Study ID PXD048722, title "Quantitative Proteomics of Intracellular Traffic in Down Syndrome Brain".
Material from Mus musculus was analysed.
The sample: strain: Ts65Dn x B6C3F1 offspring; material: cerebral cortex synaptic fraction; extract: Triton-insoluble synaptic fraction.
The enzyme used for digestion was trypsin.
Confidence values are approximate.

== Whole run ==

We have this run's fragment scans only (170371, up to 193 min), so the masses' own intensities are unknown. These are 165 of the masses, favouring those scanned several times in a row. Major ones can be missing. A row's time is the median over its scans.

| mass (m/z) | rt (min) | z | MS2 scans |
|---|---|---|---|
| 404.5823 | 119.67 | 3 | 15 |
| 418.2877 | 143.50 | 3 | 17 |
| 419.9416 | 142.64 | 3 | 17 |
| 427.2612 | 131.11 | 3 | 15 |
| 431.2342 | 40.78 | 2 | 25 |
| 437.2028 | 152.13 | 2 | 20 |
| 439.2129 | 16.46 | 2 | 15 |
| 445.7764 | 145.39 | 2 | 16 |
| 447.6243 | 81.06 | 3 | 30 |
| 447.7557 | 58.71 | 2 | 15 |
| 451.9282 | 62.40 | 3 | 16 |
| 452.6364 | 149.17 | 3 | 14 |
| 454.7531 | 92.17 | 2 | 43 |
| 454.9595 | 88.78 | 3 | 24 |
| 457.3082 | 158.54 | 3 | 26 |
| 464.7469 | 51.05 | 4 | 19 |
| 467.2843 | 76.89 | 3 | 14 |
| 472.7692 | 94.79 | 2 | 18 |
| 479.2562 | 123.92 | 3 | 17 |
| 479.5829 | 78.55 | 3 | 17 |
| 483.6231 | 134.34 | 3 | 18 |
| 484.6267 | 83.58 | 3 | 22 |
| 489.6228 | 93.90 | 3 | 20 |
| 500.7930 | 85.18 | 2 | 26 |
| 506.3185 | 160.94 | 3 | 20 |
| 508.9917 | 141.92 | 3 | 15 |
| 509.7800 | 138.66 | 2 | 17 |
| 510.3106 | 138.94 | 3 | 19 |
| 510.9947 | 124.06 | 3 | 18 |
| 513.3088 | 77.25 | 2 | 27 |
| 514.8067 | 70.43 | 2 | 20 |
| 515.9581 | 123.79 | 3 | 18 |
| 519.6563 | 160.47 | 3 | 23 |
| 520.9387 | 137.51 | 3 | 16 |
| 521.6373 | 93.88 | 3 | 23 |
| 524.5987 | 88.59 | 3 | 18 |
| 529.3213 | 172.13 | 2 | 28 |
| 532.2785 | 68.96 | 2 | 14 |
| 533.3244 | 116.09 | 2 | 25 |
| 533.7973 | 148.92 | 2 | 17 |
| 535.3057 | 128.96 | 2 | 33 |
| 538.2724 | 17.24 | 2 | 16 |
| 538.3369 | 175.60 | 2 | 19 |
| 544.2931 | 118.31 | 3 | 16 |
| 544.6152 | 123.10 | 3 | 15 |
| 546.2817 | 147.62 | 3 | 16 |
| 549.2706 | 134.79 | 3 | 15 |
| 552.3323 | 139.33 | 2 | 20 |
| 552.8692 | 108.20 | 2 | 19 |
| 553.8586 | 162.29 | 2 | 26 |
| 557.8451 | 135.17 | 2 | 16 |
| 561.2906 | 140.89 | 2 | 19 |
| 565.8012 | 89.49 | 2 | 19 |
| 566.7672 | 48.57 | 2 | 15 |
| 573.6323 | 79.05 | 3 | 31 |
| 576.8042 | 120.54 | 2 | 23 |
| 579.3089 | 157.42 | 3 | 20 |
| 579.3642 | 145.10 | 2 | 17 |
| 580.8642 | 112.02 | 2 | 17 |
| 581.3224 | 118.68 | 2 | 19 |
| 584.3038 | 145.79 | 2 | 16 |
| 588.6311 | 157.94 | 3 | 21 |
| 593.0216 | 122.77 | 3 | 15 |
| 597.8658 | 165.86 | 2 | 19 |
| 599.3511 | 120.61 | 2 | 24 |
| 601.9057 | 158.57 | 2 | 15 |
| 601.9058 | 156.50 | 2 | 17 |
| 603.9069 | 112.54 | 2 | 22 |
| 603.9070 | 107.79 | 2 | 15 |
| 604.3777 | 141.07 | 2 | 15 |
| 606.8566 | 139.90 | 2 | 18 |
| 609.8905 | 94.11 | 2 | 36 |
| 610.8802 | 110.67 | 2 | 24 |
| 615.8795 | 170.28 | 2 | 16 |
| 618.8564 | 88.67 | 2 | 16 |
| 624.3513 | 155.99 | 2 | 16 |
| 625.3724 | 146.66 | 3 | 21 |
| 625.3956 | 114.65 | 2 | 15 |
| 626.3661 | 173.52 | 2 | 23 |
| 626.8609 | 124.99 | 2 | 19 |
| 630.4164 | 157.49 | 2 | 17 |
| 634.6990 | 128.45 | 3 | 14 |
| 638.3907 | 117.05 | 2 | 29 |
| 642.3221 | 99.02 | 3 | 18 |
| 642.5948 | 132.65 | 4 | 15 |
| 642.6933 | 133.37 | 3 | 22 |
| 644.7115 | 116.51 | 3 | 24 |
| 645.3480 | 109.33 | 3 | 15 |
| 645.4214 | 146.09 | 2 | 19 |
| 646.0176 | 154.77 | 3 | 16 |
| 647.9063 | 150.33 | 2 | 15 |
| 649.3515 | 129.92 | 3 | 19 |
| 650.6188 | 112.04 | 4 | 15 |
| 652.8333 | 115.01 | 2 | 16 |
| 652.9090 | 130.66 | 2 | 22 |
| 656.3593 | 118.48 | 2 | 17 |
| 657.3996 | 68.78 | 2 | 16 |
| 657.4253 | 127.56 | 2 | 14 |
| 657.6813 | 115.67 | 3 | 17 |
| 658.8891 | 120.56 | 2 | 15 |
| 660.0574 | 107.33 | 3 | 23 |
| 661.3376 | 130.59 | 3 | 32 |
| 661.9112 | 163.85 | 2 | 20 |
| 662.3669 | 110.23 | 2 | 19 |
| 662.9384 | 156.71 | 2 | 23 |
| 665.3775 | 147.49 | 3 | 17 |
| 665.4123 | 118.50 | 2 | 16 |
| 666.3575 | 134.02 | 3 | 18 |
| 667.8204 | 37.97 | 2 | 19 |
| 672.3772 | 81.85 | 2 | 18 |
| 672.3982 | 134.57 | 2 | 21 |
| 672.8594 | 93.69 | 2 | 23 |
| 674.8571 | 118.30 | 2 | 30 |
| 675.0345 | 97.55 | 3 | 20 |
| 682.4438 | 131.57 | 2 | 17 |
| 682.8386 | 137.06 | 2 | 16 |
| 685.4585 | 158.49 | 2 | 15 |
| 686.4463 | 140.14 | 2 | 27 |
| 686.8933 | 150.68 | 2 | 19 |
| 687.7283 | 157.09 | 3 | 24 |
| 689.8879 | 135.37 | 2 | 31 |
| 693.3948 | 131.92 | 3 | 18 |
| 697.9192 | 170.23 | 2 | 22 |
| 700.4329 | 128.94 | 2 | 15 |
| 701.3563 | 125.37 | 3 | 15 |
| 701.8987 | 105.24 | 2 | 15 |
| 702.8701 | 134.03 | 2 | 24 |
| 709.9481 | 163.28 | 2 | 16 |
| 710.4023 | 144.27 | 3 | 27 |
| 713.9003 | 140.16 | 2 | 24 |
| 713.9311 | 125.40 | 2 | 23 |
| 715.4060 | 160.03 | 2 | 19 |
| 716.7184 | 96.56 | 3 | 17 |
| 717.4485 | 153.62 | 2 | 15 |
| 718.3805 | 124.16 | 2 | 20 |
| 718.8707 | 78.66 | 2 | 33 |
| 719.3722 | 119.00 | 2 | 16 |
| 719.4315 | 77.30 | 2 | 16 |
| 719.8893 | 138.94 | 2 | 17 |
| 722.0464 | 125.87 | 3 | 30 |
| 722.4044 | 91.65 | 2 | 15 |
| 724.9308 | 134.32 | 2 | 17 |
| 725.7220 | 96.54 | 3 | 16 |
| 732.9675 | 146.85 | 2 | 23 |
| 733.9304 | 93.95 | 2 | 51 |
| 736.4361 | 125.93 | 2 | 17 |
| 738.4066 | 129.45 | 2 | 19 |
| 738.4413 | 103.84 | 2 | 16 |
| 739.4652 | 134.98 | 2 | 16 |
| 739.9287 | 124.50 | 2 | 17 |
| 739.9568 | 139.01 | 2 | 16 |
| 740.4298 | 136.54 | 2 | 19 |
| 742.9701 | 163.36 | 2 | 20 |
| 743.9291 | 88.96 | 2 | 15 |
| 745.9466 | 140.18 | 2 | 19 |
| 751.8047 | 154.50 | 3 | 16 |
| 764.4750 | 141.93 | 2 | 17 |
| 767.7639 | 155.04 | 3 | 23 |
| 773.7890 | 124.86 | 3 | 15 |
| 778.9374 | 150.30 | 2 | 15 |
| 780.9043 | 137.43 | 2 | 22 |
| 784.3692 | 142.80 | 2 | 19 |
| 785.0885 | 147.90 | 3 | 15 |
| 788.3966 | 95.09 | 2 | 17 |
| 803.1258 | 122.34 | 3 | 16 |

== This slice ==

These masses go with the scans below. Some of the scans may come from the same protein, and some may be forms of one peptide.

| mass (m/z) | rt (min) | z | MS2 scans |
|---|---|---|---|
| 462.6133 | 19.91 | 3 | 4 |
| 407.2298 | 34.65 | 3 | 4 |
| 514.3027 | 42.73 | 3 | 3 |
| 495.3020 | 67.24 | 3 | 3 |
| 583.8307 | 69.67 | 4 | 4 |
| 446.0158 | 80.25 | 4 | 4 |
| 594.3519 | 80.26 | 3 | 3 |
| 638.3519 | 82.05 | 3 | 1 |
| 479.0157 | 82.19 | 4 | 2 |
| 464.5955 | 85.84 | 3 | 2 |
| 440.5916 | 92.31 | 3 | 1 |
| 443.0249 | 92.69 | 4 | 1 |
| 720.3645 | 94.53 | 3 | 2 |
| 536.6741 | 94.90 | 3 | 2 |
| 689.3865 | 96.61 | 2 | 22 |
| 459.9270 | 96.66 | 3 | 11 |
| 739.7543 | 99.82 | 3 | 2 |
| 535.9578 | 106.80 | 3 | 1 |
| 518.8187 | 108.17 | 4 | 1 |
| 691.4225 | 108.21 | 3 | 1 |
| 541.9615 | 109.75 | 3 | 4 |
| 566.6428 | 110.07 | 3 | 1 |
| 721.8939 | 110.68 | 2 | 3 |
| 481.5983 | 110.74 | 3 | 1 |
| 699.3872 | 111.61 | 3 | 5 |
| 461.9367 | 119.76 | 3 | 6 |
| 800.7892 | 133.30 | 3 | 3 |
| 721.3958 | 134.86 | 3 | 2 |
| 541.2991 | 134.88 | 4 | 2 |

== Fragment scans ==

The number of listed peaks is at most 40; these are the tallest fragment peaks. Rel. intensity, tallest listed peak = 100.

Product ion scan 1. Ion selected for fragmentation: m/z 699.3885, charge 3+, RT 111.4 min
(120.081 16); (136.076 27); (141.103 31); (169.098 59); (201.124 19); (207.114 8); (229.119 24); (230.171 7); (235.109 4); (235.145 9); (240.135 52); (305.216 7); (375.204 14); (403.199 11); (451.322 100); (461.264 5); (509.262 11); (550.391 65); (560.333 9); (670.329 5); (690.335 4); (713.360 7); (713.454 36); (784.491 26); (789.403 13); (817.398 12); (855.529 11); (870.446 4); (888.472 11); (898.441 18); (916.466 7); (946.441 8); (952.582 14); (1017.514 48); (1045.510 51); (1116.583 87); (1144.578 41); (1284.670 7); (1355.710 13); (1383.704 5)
ID: VEVNDRQGFVPAAYVK[TMTpro]
Confidence: 0.99
Labelled peaks: y(1) (451.322), y(2) (550.391), y(3) (713.454), y(4) (784.491), y(5) (855.529), y(6) (952.582), b(2) (229.119), b(6) (713.360), b(8) (898.441), b(9) (1045.510), b(10) (1144.578), b(13) (1383.704), a(2) (201.124), a(8) (870.446), a(9) (1017.514), a(10) (1116.583), a(13) (1355.710), internal PA-CO (141.103), internal PA (169.098), internal AY-CO (207.114), internal AY (235.109), internal PAA (240.135), internal PAAY (403.199), imm F (120.081), imm Y (136.076), intact tag (305.216)

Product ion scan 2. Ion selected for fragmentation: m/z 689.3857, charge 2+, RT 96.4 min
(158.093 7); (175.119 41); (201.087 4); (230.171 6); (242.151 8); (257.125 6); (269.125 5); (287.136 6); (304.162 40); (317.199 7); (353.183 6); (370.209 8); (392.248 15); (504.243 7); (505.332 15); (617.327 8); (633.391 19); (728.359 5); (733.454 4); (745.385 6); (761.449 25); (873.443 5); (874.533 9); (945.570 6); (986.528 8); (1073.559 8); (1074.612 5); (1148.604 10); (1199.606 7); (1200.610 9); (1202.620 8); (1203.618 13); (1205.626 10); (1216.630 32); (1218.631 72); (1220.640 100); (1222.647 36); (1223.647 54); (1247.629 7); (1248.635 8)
ID: [TMTpro]-SLQQLAEER
Confidence: 0.99
Labelled peaks: y(1) (175.119), y(2) (304.162), y(4) (504.243), y(5) (617.327), y(6) (745.385), y(7) (873.443), y(8) (986.528), b(1) (392.248), b(2) (505.332), b(3) (633.391), b(4) (761.449), b(5) (874.533), b(6) (945.570), b(7) (1074.612), y(1)-NH3 (158.093), y(2)-NH3 (287.136), y(6)-NH3 (728.359), a(4) (733.454), internal LQQ (370.209)

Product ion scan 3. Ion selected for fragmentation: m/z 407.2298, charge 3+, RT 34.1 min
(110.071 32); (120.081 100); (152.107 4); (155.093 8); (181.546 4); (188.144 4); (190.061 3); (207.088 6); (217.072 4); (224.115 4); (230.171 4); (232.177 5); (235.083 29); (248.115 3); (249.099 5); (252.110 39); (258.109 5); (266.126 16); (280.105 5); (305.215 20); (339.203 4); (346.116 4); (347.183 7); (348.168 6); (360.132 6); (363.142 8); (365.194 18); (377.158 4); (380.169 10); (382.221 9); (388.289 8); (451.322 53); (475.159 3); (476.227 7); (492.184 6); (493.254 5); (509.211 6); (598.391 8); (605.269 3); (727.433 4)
ID: LNHQEFK[TMTpro]
Confidence: 0.95
Labelled peaks: y(1) (451.322), y(2) (598.391), y(3) (727.433), b(3) (365.194), b(4) (493.254), b(3)-H2O (347.183), b(3)-NH3 (348.168), b(4)-NH3 (476.227), b(5)-NH3 (605.269), internal NH-CO (224.115), internal NH (252.110), internal QE (258.109), internal HQ (266.126), internal NHQ (380.169), internal NHQE (509.211), imm H (110.071), imm F (120.081), intact tag (305.215)

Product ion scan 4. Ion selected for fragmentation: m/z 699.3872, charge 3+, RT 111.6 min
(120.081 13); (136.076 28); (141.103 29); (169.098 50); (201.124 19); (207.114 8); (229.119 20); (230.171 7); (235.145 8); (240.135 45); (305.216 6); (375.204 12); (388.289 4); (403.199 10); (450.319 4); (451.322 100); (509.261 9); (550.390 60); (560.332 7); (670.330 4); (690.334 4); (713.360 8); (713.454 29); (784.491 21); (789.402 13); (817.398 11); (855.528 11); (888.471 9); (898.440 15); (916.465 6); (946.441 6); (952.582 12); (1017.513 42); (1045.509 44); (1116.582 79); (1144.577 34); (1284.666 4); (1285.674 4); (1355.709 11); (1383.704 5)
The same precursor as scan 1 and at about the same time. The peaks in common include that scan's b(10), b(13), y(1), y(2), y(3), y(4), y(5) and y(6).
ID: VEVNDRQGFVPAAYVK[TMTpro]
Confidence: 0.99
Labelled peaks: y(1) (451.322), y(2) (550.390), y(3) (713.454), y(4) (784.491), y(5) (855.528), y(6) (952.582), b(2) (229.119), b(6) (713.360), b(8) (898.440), b(9) (1045.509), b(10) (1144.577), b(13) (1383.704), a(2) (201.124), a(9) (1017.513), a(10) (1116.582), a(13) (1355.709), internal PA-CO (141.103), internal PA (169.098), internal PAA (240.135), internal PAAY (403.199), imm F (120.081), imm Y (136.076), intact tag (305.216)

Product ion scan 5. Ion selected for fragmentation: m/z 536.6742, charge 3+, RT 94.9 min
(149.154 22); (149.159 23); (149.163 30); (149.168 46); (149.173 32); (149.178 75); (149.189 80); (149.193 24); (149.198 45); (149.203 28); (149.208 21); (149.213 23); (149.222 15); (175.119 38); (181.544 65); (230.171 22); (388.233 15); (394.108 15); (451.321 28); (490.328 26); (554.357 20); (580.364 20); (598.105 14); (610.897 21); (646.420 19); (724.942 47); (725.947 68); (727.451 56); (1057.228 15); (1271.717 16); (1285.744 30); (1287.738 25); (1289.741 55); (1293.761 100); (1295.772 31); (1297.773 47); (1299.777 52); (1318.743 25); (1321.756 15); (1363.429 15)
ID: [TMTpro]-ELK[TMTpro]QLAAAR
Confidence: 0.75
Labelled peaks: y(1) (175.119), y(4) (388.233), b(3)^2 (490.328), b(4)^2 (554.357), b(5)^2 (610.897), b(6)^2 (646.420)

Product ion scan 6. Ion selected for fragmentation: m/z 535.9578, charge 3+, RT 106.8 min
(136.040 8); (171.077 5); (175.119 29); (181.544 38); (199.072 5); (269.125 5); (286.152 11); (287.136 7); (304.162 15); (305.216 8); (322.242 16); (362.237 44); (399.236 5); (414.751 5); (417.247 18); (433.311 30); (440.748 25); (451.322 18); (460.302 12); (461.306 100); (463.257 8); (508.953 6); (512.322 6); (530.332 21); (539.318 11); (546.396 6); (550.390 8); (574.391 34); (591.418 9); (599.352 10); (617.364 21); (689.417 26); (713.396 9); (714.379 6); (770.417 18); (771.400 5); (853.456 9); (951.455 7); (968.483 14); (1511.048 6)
ID: [TMTpro]-GVIDM[Oxidation]GNS[Dehydrated]LIER
Confidence: 0.65
Labelled peaks: y(1) (175.119), y(2) (304.162), y(3) (417.247), y(4) (530.332), y(5) (599.352), y(6) (713.396), y(7) (770.417), b(1) (362.237), b(2) (461.306), b(3) (574.391), b(4) (689.417), y(2)-H2O (286.152), y(2)-NH3 (287.136), y(3)-H2O (399.236), y(4)-H2O (512.322), y(8)-CH4SO (853.456), y(9)-CH4SO (968.483), a(2) (433.311), a(3) (546.396), intact tag (305.216)

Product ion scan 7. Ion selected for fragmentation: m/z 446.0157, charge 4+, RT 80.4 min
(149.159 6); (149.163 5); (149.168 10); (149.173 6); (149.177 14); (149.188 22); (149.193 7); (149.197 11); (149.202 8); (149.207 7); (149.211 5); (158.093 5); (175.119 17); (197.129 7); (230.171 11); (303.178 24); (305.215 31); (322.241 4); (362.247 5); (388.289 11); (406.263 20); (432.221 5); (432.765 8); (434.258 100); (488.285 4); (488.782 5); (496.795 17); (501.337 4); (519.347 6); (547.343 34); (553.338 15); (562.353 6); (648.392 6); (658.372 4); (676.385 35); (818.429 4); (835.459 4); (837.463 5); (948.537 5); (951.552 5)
ID: [TMTpro]-ELELQK[TMTpro]EQR
Confidence: 0.99
Labelled peaks: y(1) (175.119), y(2) (303.178), y(3) (432.221), y(4)^2 (432.765), y(5)^2 (496.795), y(6)^2 (553.338), b(1) (434.258), b(2) (547.343), b(3) (676.385), y(1)-NH3 (158.093), y(5)-NH3^2 (488.285), b(3)-H2O (658.372), a(1) (406.263), a(2) (519.347), a(3) (648.392), internal K[TMTpro]E (562.353), intact tag (305.215), y(5)-NH3^2 isotope (488.782)

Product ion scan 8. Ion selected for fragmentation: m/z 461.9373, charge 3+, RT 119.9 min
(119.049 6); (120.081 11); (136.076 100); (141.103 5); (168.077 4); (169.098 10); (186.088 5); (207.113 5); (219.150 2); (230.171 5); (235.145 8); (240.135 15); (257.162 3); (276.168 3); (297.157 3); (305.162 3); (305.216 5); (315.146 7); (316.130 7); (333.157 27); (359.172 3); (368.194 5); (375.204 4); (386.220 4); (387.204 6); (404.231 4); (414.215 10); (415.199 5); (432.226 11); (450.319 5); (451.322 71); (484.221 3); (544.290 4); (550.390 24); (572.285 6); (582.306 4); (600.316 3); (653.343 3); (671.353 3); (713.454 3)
Compared with scan 4, the neutral mass is about 712.35 Da lighter. Shared peaks include that scan's y(1), y(2) and y(3). Shifted by that mass: scan 4's b(8) to 186.088 (b(2) here), b(9) to 333.157 (b(3) here), b(10) to 432.226 (b(4) here), b(13) to 671.353 (b(7) here).
ID: QGFVPAAYVK[TMTpro]
Confidence: 0.99
Labelled peaks: y(1) (451.322), y(2) (550.390), y(3) (713.454), b(2) (186.088), b(3) (333.157), b(4) (432.226), b(6) (600.316), b(7) (671.353), b(2)-H2O (168.077), b(3)-H2O (315.146), b(3)-NH3 (316.130), b(4)-H2O (414.215), b(4)-NH3 (415.199), b(6)-H2O (582.306), b(7)-H2O (653.343), a(3) (305.162), a(4) (404.231), internal PA-CO (141.103), internal PA (169.098), internal PAA (240.135), imm F (120.081), imm Y (136.076), intact tag (305.216)

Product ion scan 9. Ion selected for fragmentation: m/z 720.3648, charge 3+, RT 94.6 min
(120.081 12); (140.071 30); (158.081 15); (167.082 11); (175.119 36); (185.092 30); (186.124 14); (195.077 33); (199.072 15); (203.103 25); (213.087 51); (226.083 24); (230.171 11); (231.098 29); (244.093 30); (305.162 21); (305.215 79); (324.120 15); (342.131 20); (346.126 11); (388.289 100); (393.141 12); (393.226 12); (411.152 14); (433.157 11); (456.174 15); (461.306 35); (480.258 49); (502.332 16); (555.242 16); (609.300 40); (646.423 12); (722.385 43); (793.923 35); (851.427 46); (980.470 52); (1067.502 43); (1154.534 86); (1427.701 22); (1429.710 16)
ID: ETENVK[TMTpro]SSEEIESAFR
Confidence: 0.99
Labelled peaks: y(1) (175.119), y(3) (393.226), y(4) (480.258), y(5) (609.300), y(6) (722.385), y(7) (851.427), y(8) (980.470), y(9) (1067.502), y(10) (1154.534), y(11)^2 (793.923), b(2) (231.098), y(2)-NH3 (305.162), b(2)-H2O (213.087), b(3)-H2O (342.131), b(4)-H2O (456.174), b(5)-H2O (555.242), a(2) (203.103), internal EN-H2O (226.083), internal EN (244.093), internal SEE (346.126), internal SSEE (433.157), internal NVK[TMTpro] (646.423), imm F (120.081), intact tag (305.215)

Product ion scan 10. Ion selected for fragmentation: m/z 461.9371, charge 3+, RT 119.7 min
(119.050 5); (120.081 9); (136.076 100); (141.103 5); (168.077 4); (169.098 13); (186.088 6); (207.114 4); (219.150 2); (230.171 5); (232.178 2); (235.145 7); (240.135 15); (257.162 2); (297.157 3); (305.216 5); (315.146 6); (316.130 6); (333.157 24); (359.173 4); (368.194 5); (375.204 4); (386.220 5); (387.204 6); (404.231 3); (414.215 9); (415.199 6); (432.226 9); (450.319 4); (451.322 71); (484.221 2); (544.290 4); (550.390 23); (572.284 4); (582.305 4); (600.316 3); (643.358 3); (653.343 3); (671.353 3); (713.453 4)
Same precursor as scan 8 and at about the same time. The peaks in common include that scan's b(2), b(3), b(4), b(6), b(7), y(1), y(2) and y(3).
ID: QGFVPAAYVK[TMTpro]
Confidence: 0.99
Labelled peaks: y(1) (451.322), y(2) (550.390), y(3) (713.453), b(2) (186.088), b(3) (333.157), b(4) (432.226), b(6) (600.316), b(7) (671.353), b(2)-H2O (168.077), b(3)-H2O (315.146), b(3)-NH3 (316.130), b(4)-H2O (414.215), b(4)-NH3 (415.199), b(6)-H2O (582.305), b(7)-H2O (653.343), a(4) (404.231), a(7) (643.358), internal PA-CO (141.103), internal PA (169.098), internal PAA (240.135), imm F (120.081), imm Y (136.076), intact tag (305.216)

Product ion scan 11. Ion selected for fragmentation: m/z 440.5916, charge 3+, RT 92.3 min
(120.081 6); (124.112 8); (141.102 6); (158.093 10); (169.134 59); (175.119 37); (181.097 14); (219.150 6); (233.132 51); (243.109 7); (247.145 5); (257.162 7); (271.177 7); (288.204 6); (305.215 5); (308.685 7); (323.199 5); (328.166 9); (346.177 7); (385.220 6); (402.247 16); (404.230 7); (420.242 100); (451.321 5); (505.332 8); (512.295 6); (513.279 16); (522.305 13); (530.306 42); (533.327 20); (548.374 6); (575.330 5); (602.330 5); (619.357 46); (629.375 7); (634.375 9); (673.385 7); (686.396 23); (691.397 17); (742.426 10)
ID: [TMTpro]-DLTGVQNLR
Confidence: 0.99
Labelled peaks: y(1) (175.119), y(2) (288.204), y(3) (402.247), y(4) (530.306), y(5) (629.375), y(6) (686.396), b(1) (420.242), b(2) (533.327), b(3) (634.375), b(4) (691.397), y(1)-NH3 (158.093), y(2)-NH3 (271.177), y(3)-NH3 (385.220), y(4)-H2O (512.295), y(4)-NH3 (513.279), b(4)-H2O (673.385), a(2) (505.332), internal QN (243.109), intact tag (305.215)

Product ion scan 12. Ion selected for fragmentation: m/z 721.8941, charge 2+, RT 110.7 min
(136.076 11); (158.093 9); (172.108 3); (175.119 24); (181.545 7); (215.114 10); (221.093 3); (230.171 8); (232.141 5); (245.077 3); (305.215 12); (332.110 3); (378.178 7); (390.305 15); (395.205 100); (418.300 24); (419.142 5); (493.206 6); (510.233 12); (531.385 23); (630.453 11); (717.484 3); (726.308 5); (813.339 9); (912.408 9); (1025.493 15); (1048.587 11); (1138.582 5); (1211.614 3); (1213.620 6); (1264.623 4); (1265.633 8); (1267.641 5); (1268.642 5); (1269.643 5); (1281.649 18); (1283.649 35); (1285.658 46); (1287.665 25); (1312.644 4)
ID: [TMTpro]-LLVSSEDYGR
Confidence: 0.99
Labelled peaks: y(1) (175.119), y(2) (232.141), y(3) (395.205), y(4) (510.233), y(6) (726.308), y(7) (813.339), y(8) (912.408), y(9) (1025.493), b(1) (418.300), b(2) (531.385), b(3) (630.453), b(4) (717.484), b(7) (1048.587), y(1)-NH3 (158.093), y(2)-NH3 (215.114), y(3)-NH3 (378.178), y(4)-NH3 (493.206), a(1) (390.305), internal YG (221.093), internal ED (245.077), internal SED (332.110), internal SSED (419.142), imm Y (136.076), intact tag (305.215)

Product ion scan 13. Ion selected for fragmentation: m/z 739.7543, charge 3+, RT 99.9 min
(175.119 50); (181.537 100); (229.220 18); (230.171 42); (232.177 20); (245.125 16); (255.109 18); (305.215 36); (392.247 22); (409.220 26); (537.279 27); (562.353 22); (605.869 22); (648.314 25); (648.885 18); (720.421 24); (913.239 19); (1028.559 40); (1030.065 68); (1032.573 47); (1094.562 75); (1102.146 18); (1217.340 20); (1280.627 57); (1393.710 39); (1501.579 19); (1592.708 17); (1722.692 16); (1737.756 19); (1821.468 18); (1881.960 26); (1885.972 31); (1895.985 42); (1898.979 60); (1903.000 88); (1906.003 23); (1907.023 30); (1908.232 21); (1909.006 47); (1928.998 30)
ID: [TMTpro]-SK[TMTpro]LGESQTLQQFSR
Confidence: 0.99
Labelled peaks: y(1) (175.119), y(3) (409.220), y(4) (537.279), y(9) (1094.562), y(11) (1280.627), y(12) (1393.710), b(1) (392.247), b(5)^2 (562.353), b(6)^2 (605.869), b(8)^2 (720.421), y(2)-NH3 (245.125), y(5)-NH3 (648.314), intact tag (305.215)

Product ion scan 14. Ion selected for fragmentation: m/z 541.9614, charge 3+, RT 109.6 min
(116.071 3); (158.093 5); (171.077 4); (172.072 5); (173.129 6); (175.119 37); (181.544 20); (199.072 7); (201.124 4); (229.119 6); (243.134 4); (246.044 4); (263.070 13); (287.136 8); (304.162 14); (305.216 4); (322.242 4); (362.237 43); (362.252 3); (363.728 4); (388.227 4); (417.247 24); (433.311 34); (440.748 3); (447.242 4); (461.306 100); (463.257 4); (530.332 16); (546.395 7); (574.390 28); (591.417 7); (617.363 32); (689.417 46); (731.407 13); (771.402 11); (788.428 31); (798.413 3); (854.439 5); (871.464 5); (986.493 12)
ID: [TMTpro]-GVIDM[Oxidation]GNSLIER
Confidence: 0.99
Labelled peaks: y(1) (175.119), y(2) (304.162), y(3) (417.247), y(4) (530.332), y(5) (617.363), y(6) (731.407), y(7) (788.428), b(1) (362.237), b(2) (461.306), b(3) (574.390), b(4) (689.417), y(1)-NH3 (158.093), y(2)-NH3 (287.136), y(7)-NH3 (771.402), y(8)-CH4SO (871.464), y(9)-CH4SO (986.493), a(2) (433.311), a(3) (546.395), internal GN (172.072), internal SL-CO (173.129), internal SL (201.124), internal ID (229.119), internal IE (243.134), internal DM[Oxidation] (263.070), intact tag (305.216)

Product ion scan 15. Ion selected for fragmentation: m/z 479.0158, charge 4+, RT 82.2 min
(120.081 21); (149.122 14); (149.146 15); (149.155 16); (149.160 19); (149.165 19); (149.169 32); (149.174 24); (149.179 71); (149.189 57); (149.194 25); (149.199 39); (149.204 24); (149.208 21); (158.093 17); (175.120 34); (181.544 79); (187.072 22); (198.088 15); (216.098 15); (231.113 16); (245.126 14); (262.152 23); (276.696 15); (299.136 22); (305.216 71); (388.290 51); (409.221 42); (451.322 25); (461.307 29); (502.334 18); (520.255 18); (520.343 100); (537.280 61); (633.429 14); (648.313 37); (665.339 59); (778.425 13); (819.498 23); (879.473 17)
Against scan 13, the neutral mass is about 304.21 Da lighter. Shared peaks include that scan's y(1), y(3) and y(4).
ID: SK[TMTpro]LGESQTLQQFSR
Confidence: 0.99
Labelled peaks: y(1) (175.120), y(2) (262.152), y(3) (409.221), y(4) (537.280), y(5) (665.339), y(6) (778.425), y(7) (879.473), b(2) (520.343), b(3) (633.429), b(5) (819.498), y(1)-NH3 (158.093), y(2)-NH3 (245.126), y(4)-NH3 (520.255), y(5)-NH3 (648.313), b(2)-H2O (502.334), internal GE (187.072), internal SQ-H2O (198.088), internal SQ (216.098), imm F (120.081), intact tag (305.216)

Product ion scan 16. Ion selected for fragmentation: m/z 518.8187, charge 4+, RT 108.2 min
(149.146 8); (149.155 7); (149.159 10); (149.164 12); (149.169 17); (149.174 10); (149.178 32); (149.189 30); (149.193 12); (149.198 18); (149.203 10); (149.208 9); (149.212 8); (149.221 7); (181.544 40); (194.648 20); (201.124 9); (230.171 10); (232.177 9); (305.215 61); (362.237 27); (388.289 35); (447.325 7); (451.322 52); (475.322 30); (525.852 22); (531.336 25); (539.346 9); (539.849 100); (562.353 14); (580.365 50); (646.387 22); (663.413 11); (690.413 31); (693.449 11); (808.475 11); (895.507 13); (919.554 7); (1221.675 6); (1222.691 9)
ID: [TMTpro]-GLNGK[TMTpro]VSDLEK[TMTpro]
Confidence: 0.99
Labelled peaks: y(1) (451.322), y(2) (580.365), y(3) (693.449), y(4) (808.475), y(5) (895.507), b(1) (362.237), b(2) (475.322), b(4) (646.387), b(5)^2 (539.849), b(8)^2 (690.413), y(2)-H2O (562.353), b(5)-NH3^2 (531.336), a(2) (447.325), intact tag (305.215)

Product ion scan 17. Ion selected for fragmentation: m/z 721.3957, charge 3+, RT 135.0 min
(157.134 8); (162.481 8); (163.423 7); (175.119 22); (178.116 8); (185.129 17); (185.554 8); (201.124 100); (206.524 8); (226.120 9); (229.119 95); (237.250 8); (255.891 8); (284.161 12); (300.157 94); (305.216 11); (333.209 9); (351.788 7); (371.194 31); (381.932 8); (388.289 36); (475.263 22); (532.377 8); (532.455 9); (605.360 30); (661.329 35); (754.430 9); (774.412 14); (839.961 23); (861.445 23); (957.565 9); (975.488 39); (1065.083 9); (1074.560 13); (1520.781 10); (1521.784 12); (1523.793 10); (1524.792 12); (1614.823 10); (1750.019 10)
ID: DLAALGDK[TMTpro]VNSLGETAQR
Confidence: 0.99
Labelled peaks: y(1) (175.119), y(4) (475.263), y(6) (661.329), y(7) (774.412), y(8) (861.445), y(9) (975.488), y(10) (1074.560), y(13)^2 (839.961), b(2) (229.119), b(3) (300.157), b(4) (371.194), a(2) (201.124), internal LA-CO (157.134), internal LA (185.129), internal K[TMTpro]V (532.377), internal GDK[TMTpro] (605.360), intact tag (305.216)

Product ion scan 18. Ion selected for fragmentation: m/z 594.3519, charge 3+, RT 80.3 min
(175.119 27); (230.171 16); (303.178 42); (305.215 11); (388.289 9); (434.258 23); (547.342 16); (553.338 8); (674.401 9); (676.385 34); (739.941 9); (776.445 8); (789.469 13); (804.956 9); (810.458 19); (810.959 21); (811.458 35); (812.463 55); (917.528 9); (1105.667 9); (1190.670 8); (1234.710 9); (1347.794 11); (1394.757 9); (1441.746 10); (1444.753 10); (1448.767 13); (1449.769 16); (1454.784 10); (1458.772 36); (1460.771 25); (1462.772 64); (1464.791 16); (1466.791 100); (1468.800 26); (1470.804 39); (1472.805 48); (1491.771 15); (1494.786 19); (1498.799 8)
The same neutral mass as scan 7, in a different charge state and at about the same time. Shared peaks include scan 7's b(1), b(2), b(3), y(1), y(2) and y(6)^2.
ID: [TMTpro]-ELELQK[TMTpro]EQR
Confidence: 0.99
Labelled peaks: y(1) (175.119), y(2) (303.178), y(6) (1105.667), y(6)^2 (553.338), y(7) (1234.710), y(8) (1347.794), y(8)^2 (674.401), b(1) (434.258), b(2) (547.342), b(3) (676.385), b(4) (789.469), b(5) (917.528), b(7)^2 (739.941), intact tag (305.215)

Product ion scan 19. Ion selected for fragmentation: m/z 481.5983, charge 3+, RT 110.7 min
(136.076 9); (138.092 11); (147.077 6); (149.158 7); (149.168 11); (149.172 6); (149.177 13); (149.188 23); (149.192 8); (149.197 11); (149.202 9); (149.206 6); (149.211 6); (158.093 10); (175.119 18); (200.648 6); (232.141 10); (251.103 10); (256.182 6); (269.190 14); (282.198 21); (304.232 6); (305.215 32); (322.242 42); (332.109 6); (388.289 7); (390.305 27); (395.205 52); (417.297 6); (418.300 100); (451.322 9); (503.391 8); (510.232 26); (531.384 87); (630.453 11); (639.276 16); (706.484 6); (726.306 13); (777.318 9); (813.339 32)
Same neutral mass as scan 12, at another charge and at about the same time. Shared peaks include scan 12's b(2), b(3), y(1), y(2), y(3), y(4), y(6) and y(7).
ID: [TMTpro]-LLVSSEDYGR
Confidence: 0.99
Labelled peaks: y(1) (175.119), y(2) (232.141), y(3) (395.205), y(4) (510.232), y(5) (639.276), y(6) (726.306), y(7) (813.339), b(1) (418.300), b(2) (531.384), b(3) (630.453), y(1)-NH3 (158.093), a(1) (390.305), a(2) (503.391), internal SED (332.109), imm Y (136.076), intact tag (305.215)

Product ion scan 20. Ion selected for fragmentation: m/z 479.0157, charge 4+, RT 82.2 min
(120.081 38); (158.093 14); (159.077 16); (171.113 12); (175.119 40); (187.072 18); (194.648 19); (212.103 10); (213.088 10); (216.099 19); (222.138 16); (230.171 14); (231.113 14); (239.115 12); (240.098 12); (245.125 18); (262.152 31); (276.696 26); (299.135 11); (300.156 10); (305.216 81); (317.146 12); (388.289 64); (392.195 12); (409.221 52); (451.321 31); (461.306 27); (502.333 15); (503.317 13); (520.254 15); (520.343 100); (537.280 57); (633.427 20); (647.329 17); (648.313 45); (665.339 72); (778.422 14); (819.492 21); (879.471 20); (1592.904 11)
Same precursor as scan 15 and at about the same time. The peaks in common include scan 15's b(5), y(1), y(2), y(3), y(4), y(5), y(6) and y(7).
ID: SK[TMTpro]LGESQTLQQFSR
Confidence: 0.99
Labelled peaks: y(1) (175.119), y(2) (262.152), y(3) (409.221), y(4) (537.280), y(5) (665.339), y(6) (778.422), y(7) (879.471), b(2) (520.343), b(3) (633.427), b(5) (819.492), y(1)-NH3 (158.093), y(2)-NH3 (245.125), y(3)-NH3 (392.195), y(4)-NH3 (520.254), y(5)-H2O (647.329), y(5)-NH3 (648.313), b(2)-H2O (502.333), b(2)-NH3 (503.317), internal GE-CO (159.077), internal LG (171.113), internal GE (187.072), internal SQ (216.099), internal SQT-H2O (299.135), internal LGE (300.156), internal SQT (317.146), imm F (120.081), intact tag (305.216)

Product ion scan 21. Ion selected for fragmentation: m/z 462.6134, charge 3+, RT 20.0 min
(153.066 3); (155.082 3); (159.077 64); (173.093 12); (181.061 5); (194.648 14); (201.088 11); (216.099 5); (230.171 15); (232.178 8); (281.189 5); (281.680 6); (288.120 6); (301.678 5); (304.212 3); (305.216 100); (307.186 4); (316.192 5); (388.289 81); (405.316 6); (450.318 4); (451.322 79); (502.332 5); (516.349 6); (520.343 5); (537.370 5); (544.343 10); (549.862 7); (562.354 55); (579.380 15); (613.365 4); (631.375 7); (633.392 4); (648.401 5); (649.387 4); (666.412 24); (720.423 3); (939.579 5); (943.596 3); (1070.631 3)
ID: SAEK[TMTpro]SQK[TMTpro]
Confidence: 0.99
Labelled peaks: y(1) (451.322), y(2) (579.380), y(3) (666.412), y(4)^2 (549.862), b(2) (159.077), b(3) (288.120), b(4) (720.423), y(2)-NH3 (562.354), y(2)-NH3^2 (281.680), y(3)-H2O (648.401), y(3)-NH3 (649.387), internal AE-CO (173.093), internal AE (201.088), internal SQ (216.099), internal K[TMTpro]S-H2O (502.332), internal K[TMTpro]S (520.343), internal AEK[TMTpro] (633.392), intact tag (305.216)

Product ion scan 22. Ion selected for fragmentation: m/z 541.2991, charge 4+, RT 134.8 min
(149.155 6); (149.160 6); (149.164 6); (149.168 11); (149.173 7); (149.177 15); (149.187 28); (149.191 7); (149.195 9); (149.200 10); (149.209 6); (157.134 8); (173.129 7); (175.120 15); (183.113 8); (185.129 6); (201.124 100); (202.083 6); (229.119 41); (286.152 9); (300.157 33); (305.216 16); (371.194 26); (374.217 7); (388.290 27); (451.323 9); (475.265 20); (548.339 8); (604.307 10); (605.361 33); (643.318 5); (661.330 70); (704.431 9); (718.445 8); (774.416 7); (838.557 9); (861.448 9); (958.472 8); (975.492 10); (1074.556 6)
The same neutral mass as scan 17, in a different charge state and at about the same time. The peaks in common include that scan's b(4), y(1), y(4), y(6), y(7), y(8), y(9) and y(10).
ID: DLAALGDK[TMTpro]VNSLGETAQR
Confidence: 0.99
Labelled peaks: y(1) (175.120), y(3) (374.217), y(4) (475.265), y(5) (604.307), y(6) (661.330), y(7) (774.416), y(8) (861.448), y(9) (975.492), y(10) (1074.556), b(2) (229.119), b(3) (300.157), b(4) (371.194), y(2)-NH3 (286.152), y(6)-H2O (643.318), y(9)-NH3 (958.472), a(2) (201.124), internal LA-CO (157.134), internal LA (185.129), internal NS (202.083), internal DK[TMTpro] (548.339), internal GDK[TMTpro] (605.361), internal GDK[TMTpro]V (704.431), internal LGDK[TMTpro] (718.445), intact tag (305.216)

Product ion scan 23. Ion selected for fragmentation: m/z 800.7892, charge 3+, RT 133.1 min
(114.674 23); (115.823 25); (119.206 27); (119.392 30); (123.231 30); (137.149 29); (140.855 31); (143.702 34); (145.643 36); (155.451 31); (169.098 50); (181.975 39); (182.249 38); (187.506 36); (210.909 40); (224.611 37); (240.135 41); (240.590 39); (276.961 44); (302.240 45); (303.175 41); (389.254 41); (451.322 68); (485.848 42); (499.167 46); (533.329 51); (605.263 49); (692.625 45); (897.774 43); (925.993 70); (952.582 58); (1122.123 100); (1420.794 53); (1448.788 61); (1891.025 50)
Compared with scan 1, this peptide measures about 304.20 Da heavier. The peaks in common include scan 1's y(1) and y(6). Shifted by that mass: scan 1's b(2) to 533.329, b(10) to 1448.788.
ID: [TMTpro]-VEVNDRQGFVPAAYVK[TMTpro]
Confidence: 0.90
Labelled peaks: y(1) (451.322), y(6) (952.582), b(2) (533.329), b(10) (1448.788), b(14)^2 (925.993), a(10) (1420.794), internal PAA (240.135)

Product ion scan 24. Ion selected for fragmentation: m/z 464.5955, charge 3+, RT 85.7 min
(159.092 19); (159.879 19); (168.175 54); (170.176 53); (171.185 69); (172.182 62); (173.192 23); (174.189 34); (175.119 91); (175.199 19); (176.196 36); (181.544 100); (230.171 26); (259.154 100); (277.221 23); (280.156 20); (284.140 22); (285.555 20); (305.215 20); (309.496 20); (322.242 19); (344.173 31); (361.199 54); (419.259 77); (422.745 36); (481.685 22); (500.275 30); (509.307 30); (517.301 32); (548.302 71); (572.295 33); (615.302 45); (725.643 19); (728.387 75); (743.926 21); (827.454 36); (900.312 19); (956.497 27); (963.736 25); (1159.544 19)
ID: [TMTpro]-NEVLDRWR
Confidence: 0.98
Labelled peaks: y(1) (175.119), y(2) (361.199), y(3) (517.301), y(3)^2 (259.154), y(6)^2 (422.745), b(1) (419.259), b(2) (548.302), y(2)-NH3 (344.173), y(3)-NH3 (500.275), y(4)-NH3 (615.302), y(5)-NH3 (728.387), y(6)-NH3 (827.454), y(7)-NH3 (956.497), imm W (159.092), intact tag (305.215)

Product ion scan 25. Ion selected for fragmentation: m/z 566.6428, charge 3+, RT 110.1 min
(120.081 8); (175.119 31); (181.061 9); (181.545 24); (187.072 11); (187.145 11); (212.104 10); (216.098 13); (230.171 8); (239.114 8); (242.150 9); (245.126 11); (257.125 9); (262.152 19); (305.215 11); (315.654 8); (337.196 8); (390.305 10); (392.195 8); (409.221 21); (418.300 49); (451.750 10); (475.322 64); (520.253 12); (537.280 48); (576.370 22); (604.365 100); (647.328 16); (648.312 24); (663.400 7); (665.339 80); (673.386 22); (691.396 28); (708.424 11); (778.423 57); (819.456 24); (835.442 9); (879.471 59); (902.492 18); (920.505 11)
Compared with scan 20, the neutral mass is about 215.13 Da lighter. The peaks in common include that scan's y(1), y(2), y(3), y(4), y(5), y(6) and y(7). Shifted by that mass: scan 20's b(3) to 418.300 (b(1) here), b(5) to 604.365 (b(3) here).
ID: [TMTpro]-LGESQTLQQFSR
Confidence: 0.99
Labelled peaks: y(1) (175.119), y(2) (262.152), y(3) (409.221), y(4) (537.280), y(5) (665.339), y(6) (778.423), y(7) (879.471), b(1) (418.300), b(2) (475.322), b(3) (604.365), b(4) (691.396), b(5) (819.456), b(6) (920.505), y(2)-NH3 (245.126), y(3)-NH3 (392.195), y(4)-NH3 (520.253), y(5)-H2O (647.328), y(5)-NH3 (648.312), b(4)-H2O (673.386), b(6)-H2O (902.492), a(1) (390.305), a(3) (576.370), a(4) (663.400), internal GE (187.072), internal SQ (216.098), internal LQ (242.150), internal QQ (257.125), imm F (120.081), intact tag (305.215)

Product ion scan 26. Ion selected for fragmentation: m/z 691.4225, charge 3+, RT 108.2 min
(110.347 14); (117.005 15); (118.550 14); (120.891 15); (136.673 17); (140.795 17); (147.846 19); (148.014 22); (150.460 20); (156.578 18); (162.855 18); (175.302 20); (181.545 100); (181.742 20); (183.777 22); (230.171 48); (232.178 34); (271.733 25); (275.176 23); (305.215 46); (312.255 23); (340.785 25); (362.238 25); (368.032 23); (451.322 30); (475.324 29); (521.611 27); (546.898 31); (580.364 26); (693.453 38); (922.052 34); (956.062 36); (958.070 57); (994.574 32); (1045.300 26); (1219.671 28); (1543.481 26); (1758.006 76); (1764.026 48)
Same neutral mass as scan 16, at another charge and at about the same time. The peaks in common include scan 16's b(1), b(2), y(1), y(2) and y(3).
ID: [TMTpro]-GLNGK[TMTpro]VSDLEK[TMTpro]
Confidence: 0.99
Labelled peaks: y(1) (451.322), y(2) (580.364), y(3) (693.453), y(6) (994.574), b(1) (362.238), b(2) (475.324), intact tag (305.215)

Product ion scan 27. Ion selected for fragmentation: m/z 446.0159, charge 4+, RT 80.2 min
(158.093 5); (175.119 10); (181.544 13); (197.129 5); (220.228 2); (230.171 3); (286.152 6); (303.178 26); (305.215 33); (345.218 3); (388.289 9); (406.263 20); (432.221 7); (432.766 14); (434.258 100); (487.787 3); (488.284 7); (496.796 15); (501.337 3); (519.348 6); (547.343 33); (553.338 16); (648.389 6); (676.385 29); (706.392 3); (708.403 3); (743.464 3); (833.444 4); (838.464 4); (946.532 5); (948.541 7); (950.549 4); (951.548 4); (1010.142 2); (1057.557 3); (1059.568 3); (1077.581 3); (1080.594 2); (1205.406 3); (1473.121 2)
Same neutral mass as scan 18, at another charge and at about the same time. The peaks in common include scan 18's b(1), b(2), b(3), y(1), y(2) and y(6)^2.
ID: [TMTpro]-ELELQK[TMTpro]EQR
Confidence: 0.99
Labelled peaks: y(1) (175.119), y(2) (303.178), y(3) (432.221), y(4)^2 (432.766), y(5)^2 (496.796), y(6)^2 (553.338), b(1) (434.258), b(2) (547.343), b(3) (676.385), y(1)-NH3 (158.093), y(2)-NH3 (286.152), y(5)-H2O^2 (487.787), y(5)-NH3^2 (488.284), a(1) (406.263), a(2) (519.348), a(3) (648.389), intact tag (305.215)

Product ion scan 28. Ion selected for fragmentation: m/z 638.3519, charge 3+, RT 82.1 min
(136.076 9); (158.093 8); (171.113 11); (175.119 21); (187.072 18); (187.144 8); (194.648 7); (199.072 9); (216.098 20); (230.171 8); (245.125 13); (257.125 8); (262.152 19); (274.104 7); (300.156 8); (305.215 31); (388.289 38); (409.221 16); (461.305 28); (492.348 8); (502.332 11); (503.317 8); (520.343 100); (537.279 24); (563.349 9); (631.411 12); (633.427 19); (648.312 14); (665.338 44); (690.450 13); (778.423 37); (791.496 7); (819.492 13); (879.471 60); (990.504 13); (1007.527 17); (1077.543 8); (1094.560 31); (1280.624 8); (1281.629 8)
The same neutral mass as scan 20, in a different charge state and at about the same time. The peaks in common include that scan's b(5), y(1), y(2), y(3), y(4), y(5), y(6) and y(7).
ID: SK[TMTpro]LGESQTLQQFSR
Confidence: 0.99
Labelled peaks: y(1) (175.119), y(2) (262.152), y(3) (409.221), y(4) (537.279), y(5) (665.338), y(6) (778.423), y(7) (879.471), y(8) (1007.527), y(9) (1094.560), y(11) (1280.624), b(2) (520.343), b(3) (633.427), b(4) (690.450), b(5) (819.492), y(1)-NH3 (158.093), y(2)-NH3 (245.125), y(5)-NH3 (648.312), y(8)-NH3 (990.504), y(9)-NH3 (1077.543), b(2)-H2O (502.332), b(2)-NH3 (503.317), a(2) (492.348), a(5) (791.496), internal LG (171.113), internal GE (187.072), internal SQ (216.098), internal QQ (257.125), internal GES (274.104), internal LGE (300.156), intact tag (305.215), y(11) isotope (1281.629)

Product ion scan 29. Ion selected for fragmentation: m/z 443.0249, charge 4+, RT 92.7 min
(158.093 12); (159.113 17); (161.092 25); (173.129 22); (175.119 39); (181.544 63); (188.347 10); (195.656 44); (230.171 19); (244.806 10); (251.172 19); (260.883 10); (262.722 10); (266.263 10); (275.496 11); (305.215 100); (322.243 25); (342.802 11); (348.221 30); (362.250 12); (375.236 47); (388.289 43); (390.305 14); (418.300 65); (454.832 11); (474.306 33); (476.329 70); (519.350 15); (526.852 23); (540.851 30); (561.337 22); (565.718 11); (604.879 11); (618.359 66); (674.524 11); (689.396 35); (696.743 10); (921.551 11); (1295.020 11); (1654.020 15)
ID: [TMTpro]-ITK[TMTpro]EAGSVSLR
Confidence: 0.99
Labelled peaks: y(1) (175.119), y(3) (375.236), y(4) (474.306), y(5) (561.337), y(6) (618.359), y(7) (689.396), b(1) (418.300), b(2) (519.350), b(3)^2 (476.329), b(4)^2 (540.851), b(6)^2 (604.879), y(1)-NH3 (158.093), a(1) (390.305), intact tag (305.215)

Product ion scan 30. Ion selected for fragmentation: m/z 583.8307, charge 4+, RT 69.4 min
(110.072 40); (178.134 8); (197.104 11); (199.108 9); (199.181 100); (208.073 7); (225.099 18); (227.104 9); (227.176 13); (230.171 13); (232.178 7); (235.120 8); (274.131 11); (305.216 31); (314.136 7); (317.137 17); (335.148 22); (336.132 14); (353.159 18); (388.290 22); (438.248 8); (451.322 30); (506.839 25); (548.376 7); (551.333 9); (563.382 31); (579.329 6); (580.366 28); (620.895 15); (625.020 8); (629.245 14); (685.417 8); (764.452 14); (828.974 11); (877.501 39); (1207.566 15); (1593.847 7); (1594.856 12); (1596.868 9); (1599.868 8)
ID: LIQSHPESAEDLK[TMTpro]EK[TMTpro]
Confidence: 0.99
Labelled peaks: y(1) (451.322), y(2) (580.366), y(3)^2 (506.839), y(4)^2 (563.382), y(5)^2 (620.895), y(6)^2 (685.417), y(8)^2 (764.452), y(9)^2 (828.974), y(10)^2 (877.501), b(2) (227.176), b(5) (579.329), b(11) (1207.566), a(2) (199.181), a(5) (551.333), internal SH-CO (197.104), internal PE-CO (199.108), internal SH (225.099), internal PE (227.104), internal HP (235.120), internal PES (314.136), internal QSH-H2O (335.148), internal QSH (353.159), internal PESAED (629.245), imm H (110.072), intact tag (305.216)

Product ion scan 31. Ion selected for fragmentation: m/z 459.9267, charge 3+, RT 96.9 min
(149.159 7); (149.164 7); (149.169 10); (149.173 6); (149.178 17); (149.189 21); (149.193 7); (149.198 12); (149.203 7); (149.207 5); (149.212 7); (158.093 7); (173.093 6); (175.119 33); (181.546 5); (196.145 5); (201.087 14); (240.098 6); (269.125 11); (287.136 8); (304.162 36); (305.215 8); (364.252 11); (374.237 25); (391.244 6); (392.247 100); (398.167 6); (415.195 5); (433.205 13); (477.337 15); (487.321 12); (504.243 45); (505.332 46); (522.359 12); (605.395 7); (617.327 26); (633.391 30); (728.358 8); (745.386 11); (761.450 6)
Same neutral mass as scan 2, in a different charge state. The peaks in common include scan 2's b(2), b(3), b(4), y(1), y(2), y(4), y(5) and y(6).
ID: [TMTpro]-SLQQLAEER
Confidence: 0.99
Labelled peaks: y(1) (175.119), y(2) (304.162), y(3) (433.205), y(4) (504.243), y(5) (617.327), y(6) (745.386), b(1) (392.247), b(2) (505.332), b(3) (633.391), b(4) (761.450), y(1)-NH3 (158.093), y(2)-NH3 (287.136), y(3)-H2O (415.195), y(6)-NH3 (728.358), b(2)-H2O (487.321), a(1) (364.252), a(2) (477.337), a(3) (605.395), internal AE-CO (173.093), internal AE (201.087), intact tag (305.215)

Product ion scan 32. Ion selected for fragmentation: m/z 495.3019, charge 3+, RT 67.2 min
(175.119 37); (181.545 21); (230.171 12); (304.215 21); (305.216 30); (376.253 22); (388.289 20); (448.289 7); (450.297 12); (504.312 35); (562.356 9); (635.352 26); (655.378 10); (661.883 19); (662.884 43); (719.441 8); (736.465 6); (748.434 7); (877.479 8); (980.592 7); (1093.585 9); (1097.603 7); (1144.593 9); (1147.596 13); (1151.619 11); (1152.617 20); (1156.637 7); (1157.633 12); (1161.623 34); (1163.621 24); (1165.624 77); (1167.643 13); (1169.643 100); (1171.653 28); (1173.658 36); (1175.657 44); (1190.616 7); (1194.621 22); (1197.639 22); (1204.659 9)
ID: [TMTpro]-AQMIEK[TMTpro]R
Confidence: 0.99
Labelled peaks: y(1) (175.119), y(2)^2 (304.215), y(3) (736.465), y(5) (980.592), b(1) (376.253), b(2) (504.312), b(3) (635.352), b(4) (748.434), b(5) (877.479), y(3)-NH3 (719.441), intact tag (305.216)

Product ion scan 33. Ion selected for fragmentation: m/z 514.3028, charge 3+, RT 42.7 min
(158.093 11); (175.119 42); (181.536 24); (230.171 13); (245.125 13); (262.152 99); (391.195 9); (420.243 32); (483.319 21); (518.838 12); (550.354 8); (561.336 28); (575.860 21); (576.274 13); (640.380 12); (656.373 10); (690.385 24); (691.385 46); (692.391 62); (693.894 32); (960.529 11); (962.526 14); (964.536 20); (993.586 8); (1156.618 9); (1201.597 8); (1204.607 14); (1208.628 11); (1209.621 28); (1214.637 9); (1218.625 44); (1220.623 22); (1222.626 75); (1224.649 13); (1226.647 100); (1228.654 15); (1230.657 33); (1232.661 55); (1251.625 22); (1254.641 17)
ID: [TMTpro]-DLK[TMTpro]ANESR
Confidence: 0.99
Labelled peaks: y(1) (175.119), y(2) (262.152), y(3) (391.195), y(5) (576.274), y(7)^2 (561.336), b(1) (420.243), b(3)^2 (483.319), b(4)^2 (518.838), b(5)^2 (575.860), b(6)^2 (640.380), y(1)-NH3 (158.093), y(2)-NH3 (245.125)

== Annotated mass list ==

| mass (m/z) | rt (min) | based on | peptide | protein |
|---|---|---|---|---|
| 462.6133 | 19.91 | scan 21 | SAEK[TMTpro]SQK[TMTpro] | Sptan1 |
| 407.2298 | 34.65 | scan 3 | LNHQEFK[TMTpro] | Sptan1 |
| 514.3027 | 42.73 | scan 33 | [TMTpro]-DLK[TMTpro]ANESR | Sptan1 |
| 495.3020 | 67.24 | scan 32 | [TMTpro]-AQMIEK[TMTpro]R | Sptan1 |
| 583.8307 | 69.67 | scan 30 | LIQSHPESAEDLK[TMTpro]EK[TMTpro] | Sptan1 |
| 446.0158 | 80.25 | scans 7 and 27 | [TMTpro]-ELELQK[TMTpro]EQR | Sptan1 |
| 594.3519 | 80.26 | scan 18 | [TMTpro]-ELELQK[TMTpro]EQR | Sptan1 |
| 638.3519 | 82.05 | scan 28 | SK[TMTpro]LGESQTLQQFSR | Sptan1 |
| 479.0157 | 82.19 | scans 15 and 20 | SK[TMTpro]LGESQTLQQFSR | Sptan1 |
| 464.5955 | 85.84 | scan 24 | [TMTpro]-NEVLDRWR | Sptan1 |
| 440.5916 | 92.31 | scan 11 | [TMTpro]-DLTGVQNLR | Sptan1 |
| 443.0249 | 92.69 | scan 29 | [TMTpro]-ITK[TMTpro]EAGSVSLR | Sptan1 |
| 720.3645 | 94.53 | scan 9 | ETENVK[TMTpro]SSEEIESAFR | Sptan1 |
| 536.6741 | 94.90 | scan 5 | [TMTpro]-ELK[TMTpro]QLAAAR (uncertain) | Sptan1, if the peptide is right |
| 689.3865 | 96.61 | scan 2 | [TMTpro]-SLQQLAEER | Sptan1 |
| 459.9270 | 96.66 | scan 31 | [TMTpro]-SLQQLAEER | Sptan1 |
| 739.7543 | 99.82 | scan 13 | [TMTpro]-SK[TMTpro]LGESQTLQQFSR | Sptan1 |
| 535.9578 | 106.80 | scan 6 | [TMTpro]-GVIDM[Oxidation]GNS[Dehydrated]LIER (uncertain) | Sptan1, if the peptide is right |
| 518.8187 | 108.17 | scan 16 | [TMTpro]-GLNGK[TMTpro]VSDLEK[TMTpro] | Sptan1 |
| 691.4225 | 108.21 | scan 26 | [TMTpro]-GLNGK[TMTpro]VSDLEK[TMTpro] | Sptan1 |
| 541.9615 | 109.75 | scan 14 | [TMTpro]-GVIDM[Oxidation]GNSLIER | Sptan1 |
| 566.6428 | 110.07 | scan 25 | [TMTpro]-LGESQTLQQFSR | Sptan1 |
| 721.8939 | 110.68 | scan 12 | [TMTpro]-LLVSSEDYGR | Sptan1 |
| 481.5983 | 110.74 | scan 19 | [TMTpro]-LLVSSEDYGR | Sptan1 |
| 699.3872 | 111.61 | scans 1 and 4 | VEVNDRQGFVPAAYVK[TMTpro] | Sptan1 |
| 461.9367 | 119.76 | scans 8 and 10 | QGFVPAAYVK[TMTpro] | Sptan1 |
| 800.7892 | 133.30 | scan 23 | [TMTpro]-VEVNDRQGFVPAAYVK[TMTpro] | Sptan1 |
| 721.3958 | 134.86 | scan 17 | DLAALGDK[TMTpro]VNSLGETAQR | Sptan1 |
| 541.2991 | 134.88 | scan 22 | DLAALGDK[TMTpro]VNSLGETAQR | Sptan1 |

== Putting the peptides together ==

- Scans 1, 2, 3, 4, 7, 8, 9, 10, 11, 12, 13, 14, 15, 16, 17, 18, 19, 20, 21, 22, 23, 24, 25, 26, 27, 28, 29, 30, 31, 32 and 33: 19 peptides of Spectrin alpha chain, non-erythrocytic 1 (Sptan1, P16546). These scans cover residues 1007-1022, 1055-1065, 1139-1146, 1217-1225, 1281-1313, 1527-1534, 1538-1558, 1608-1619, 1647-1653, 1785-1803, 1953-1963, 2190-2198, 2343-2349 and 2399-2414 of its 2472 residues. Scans 5 and 6 may belong here too.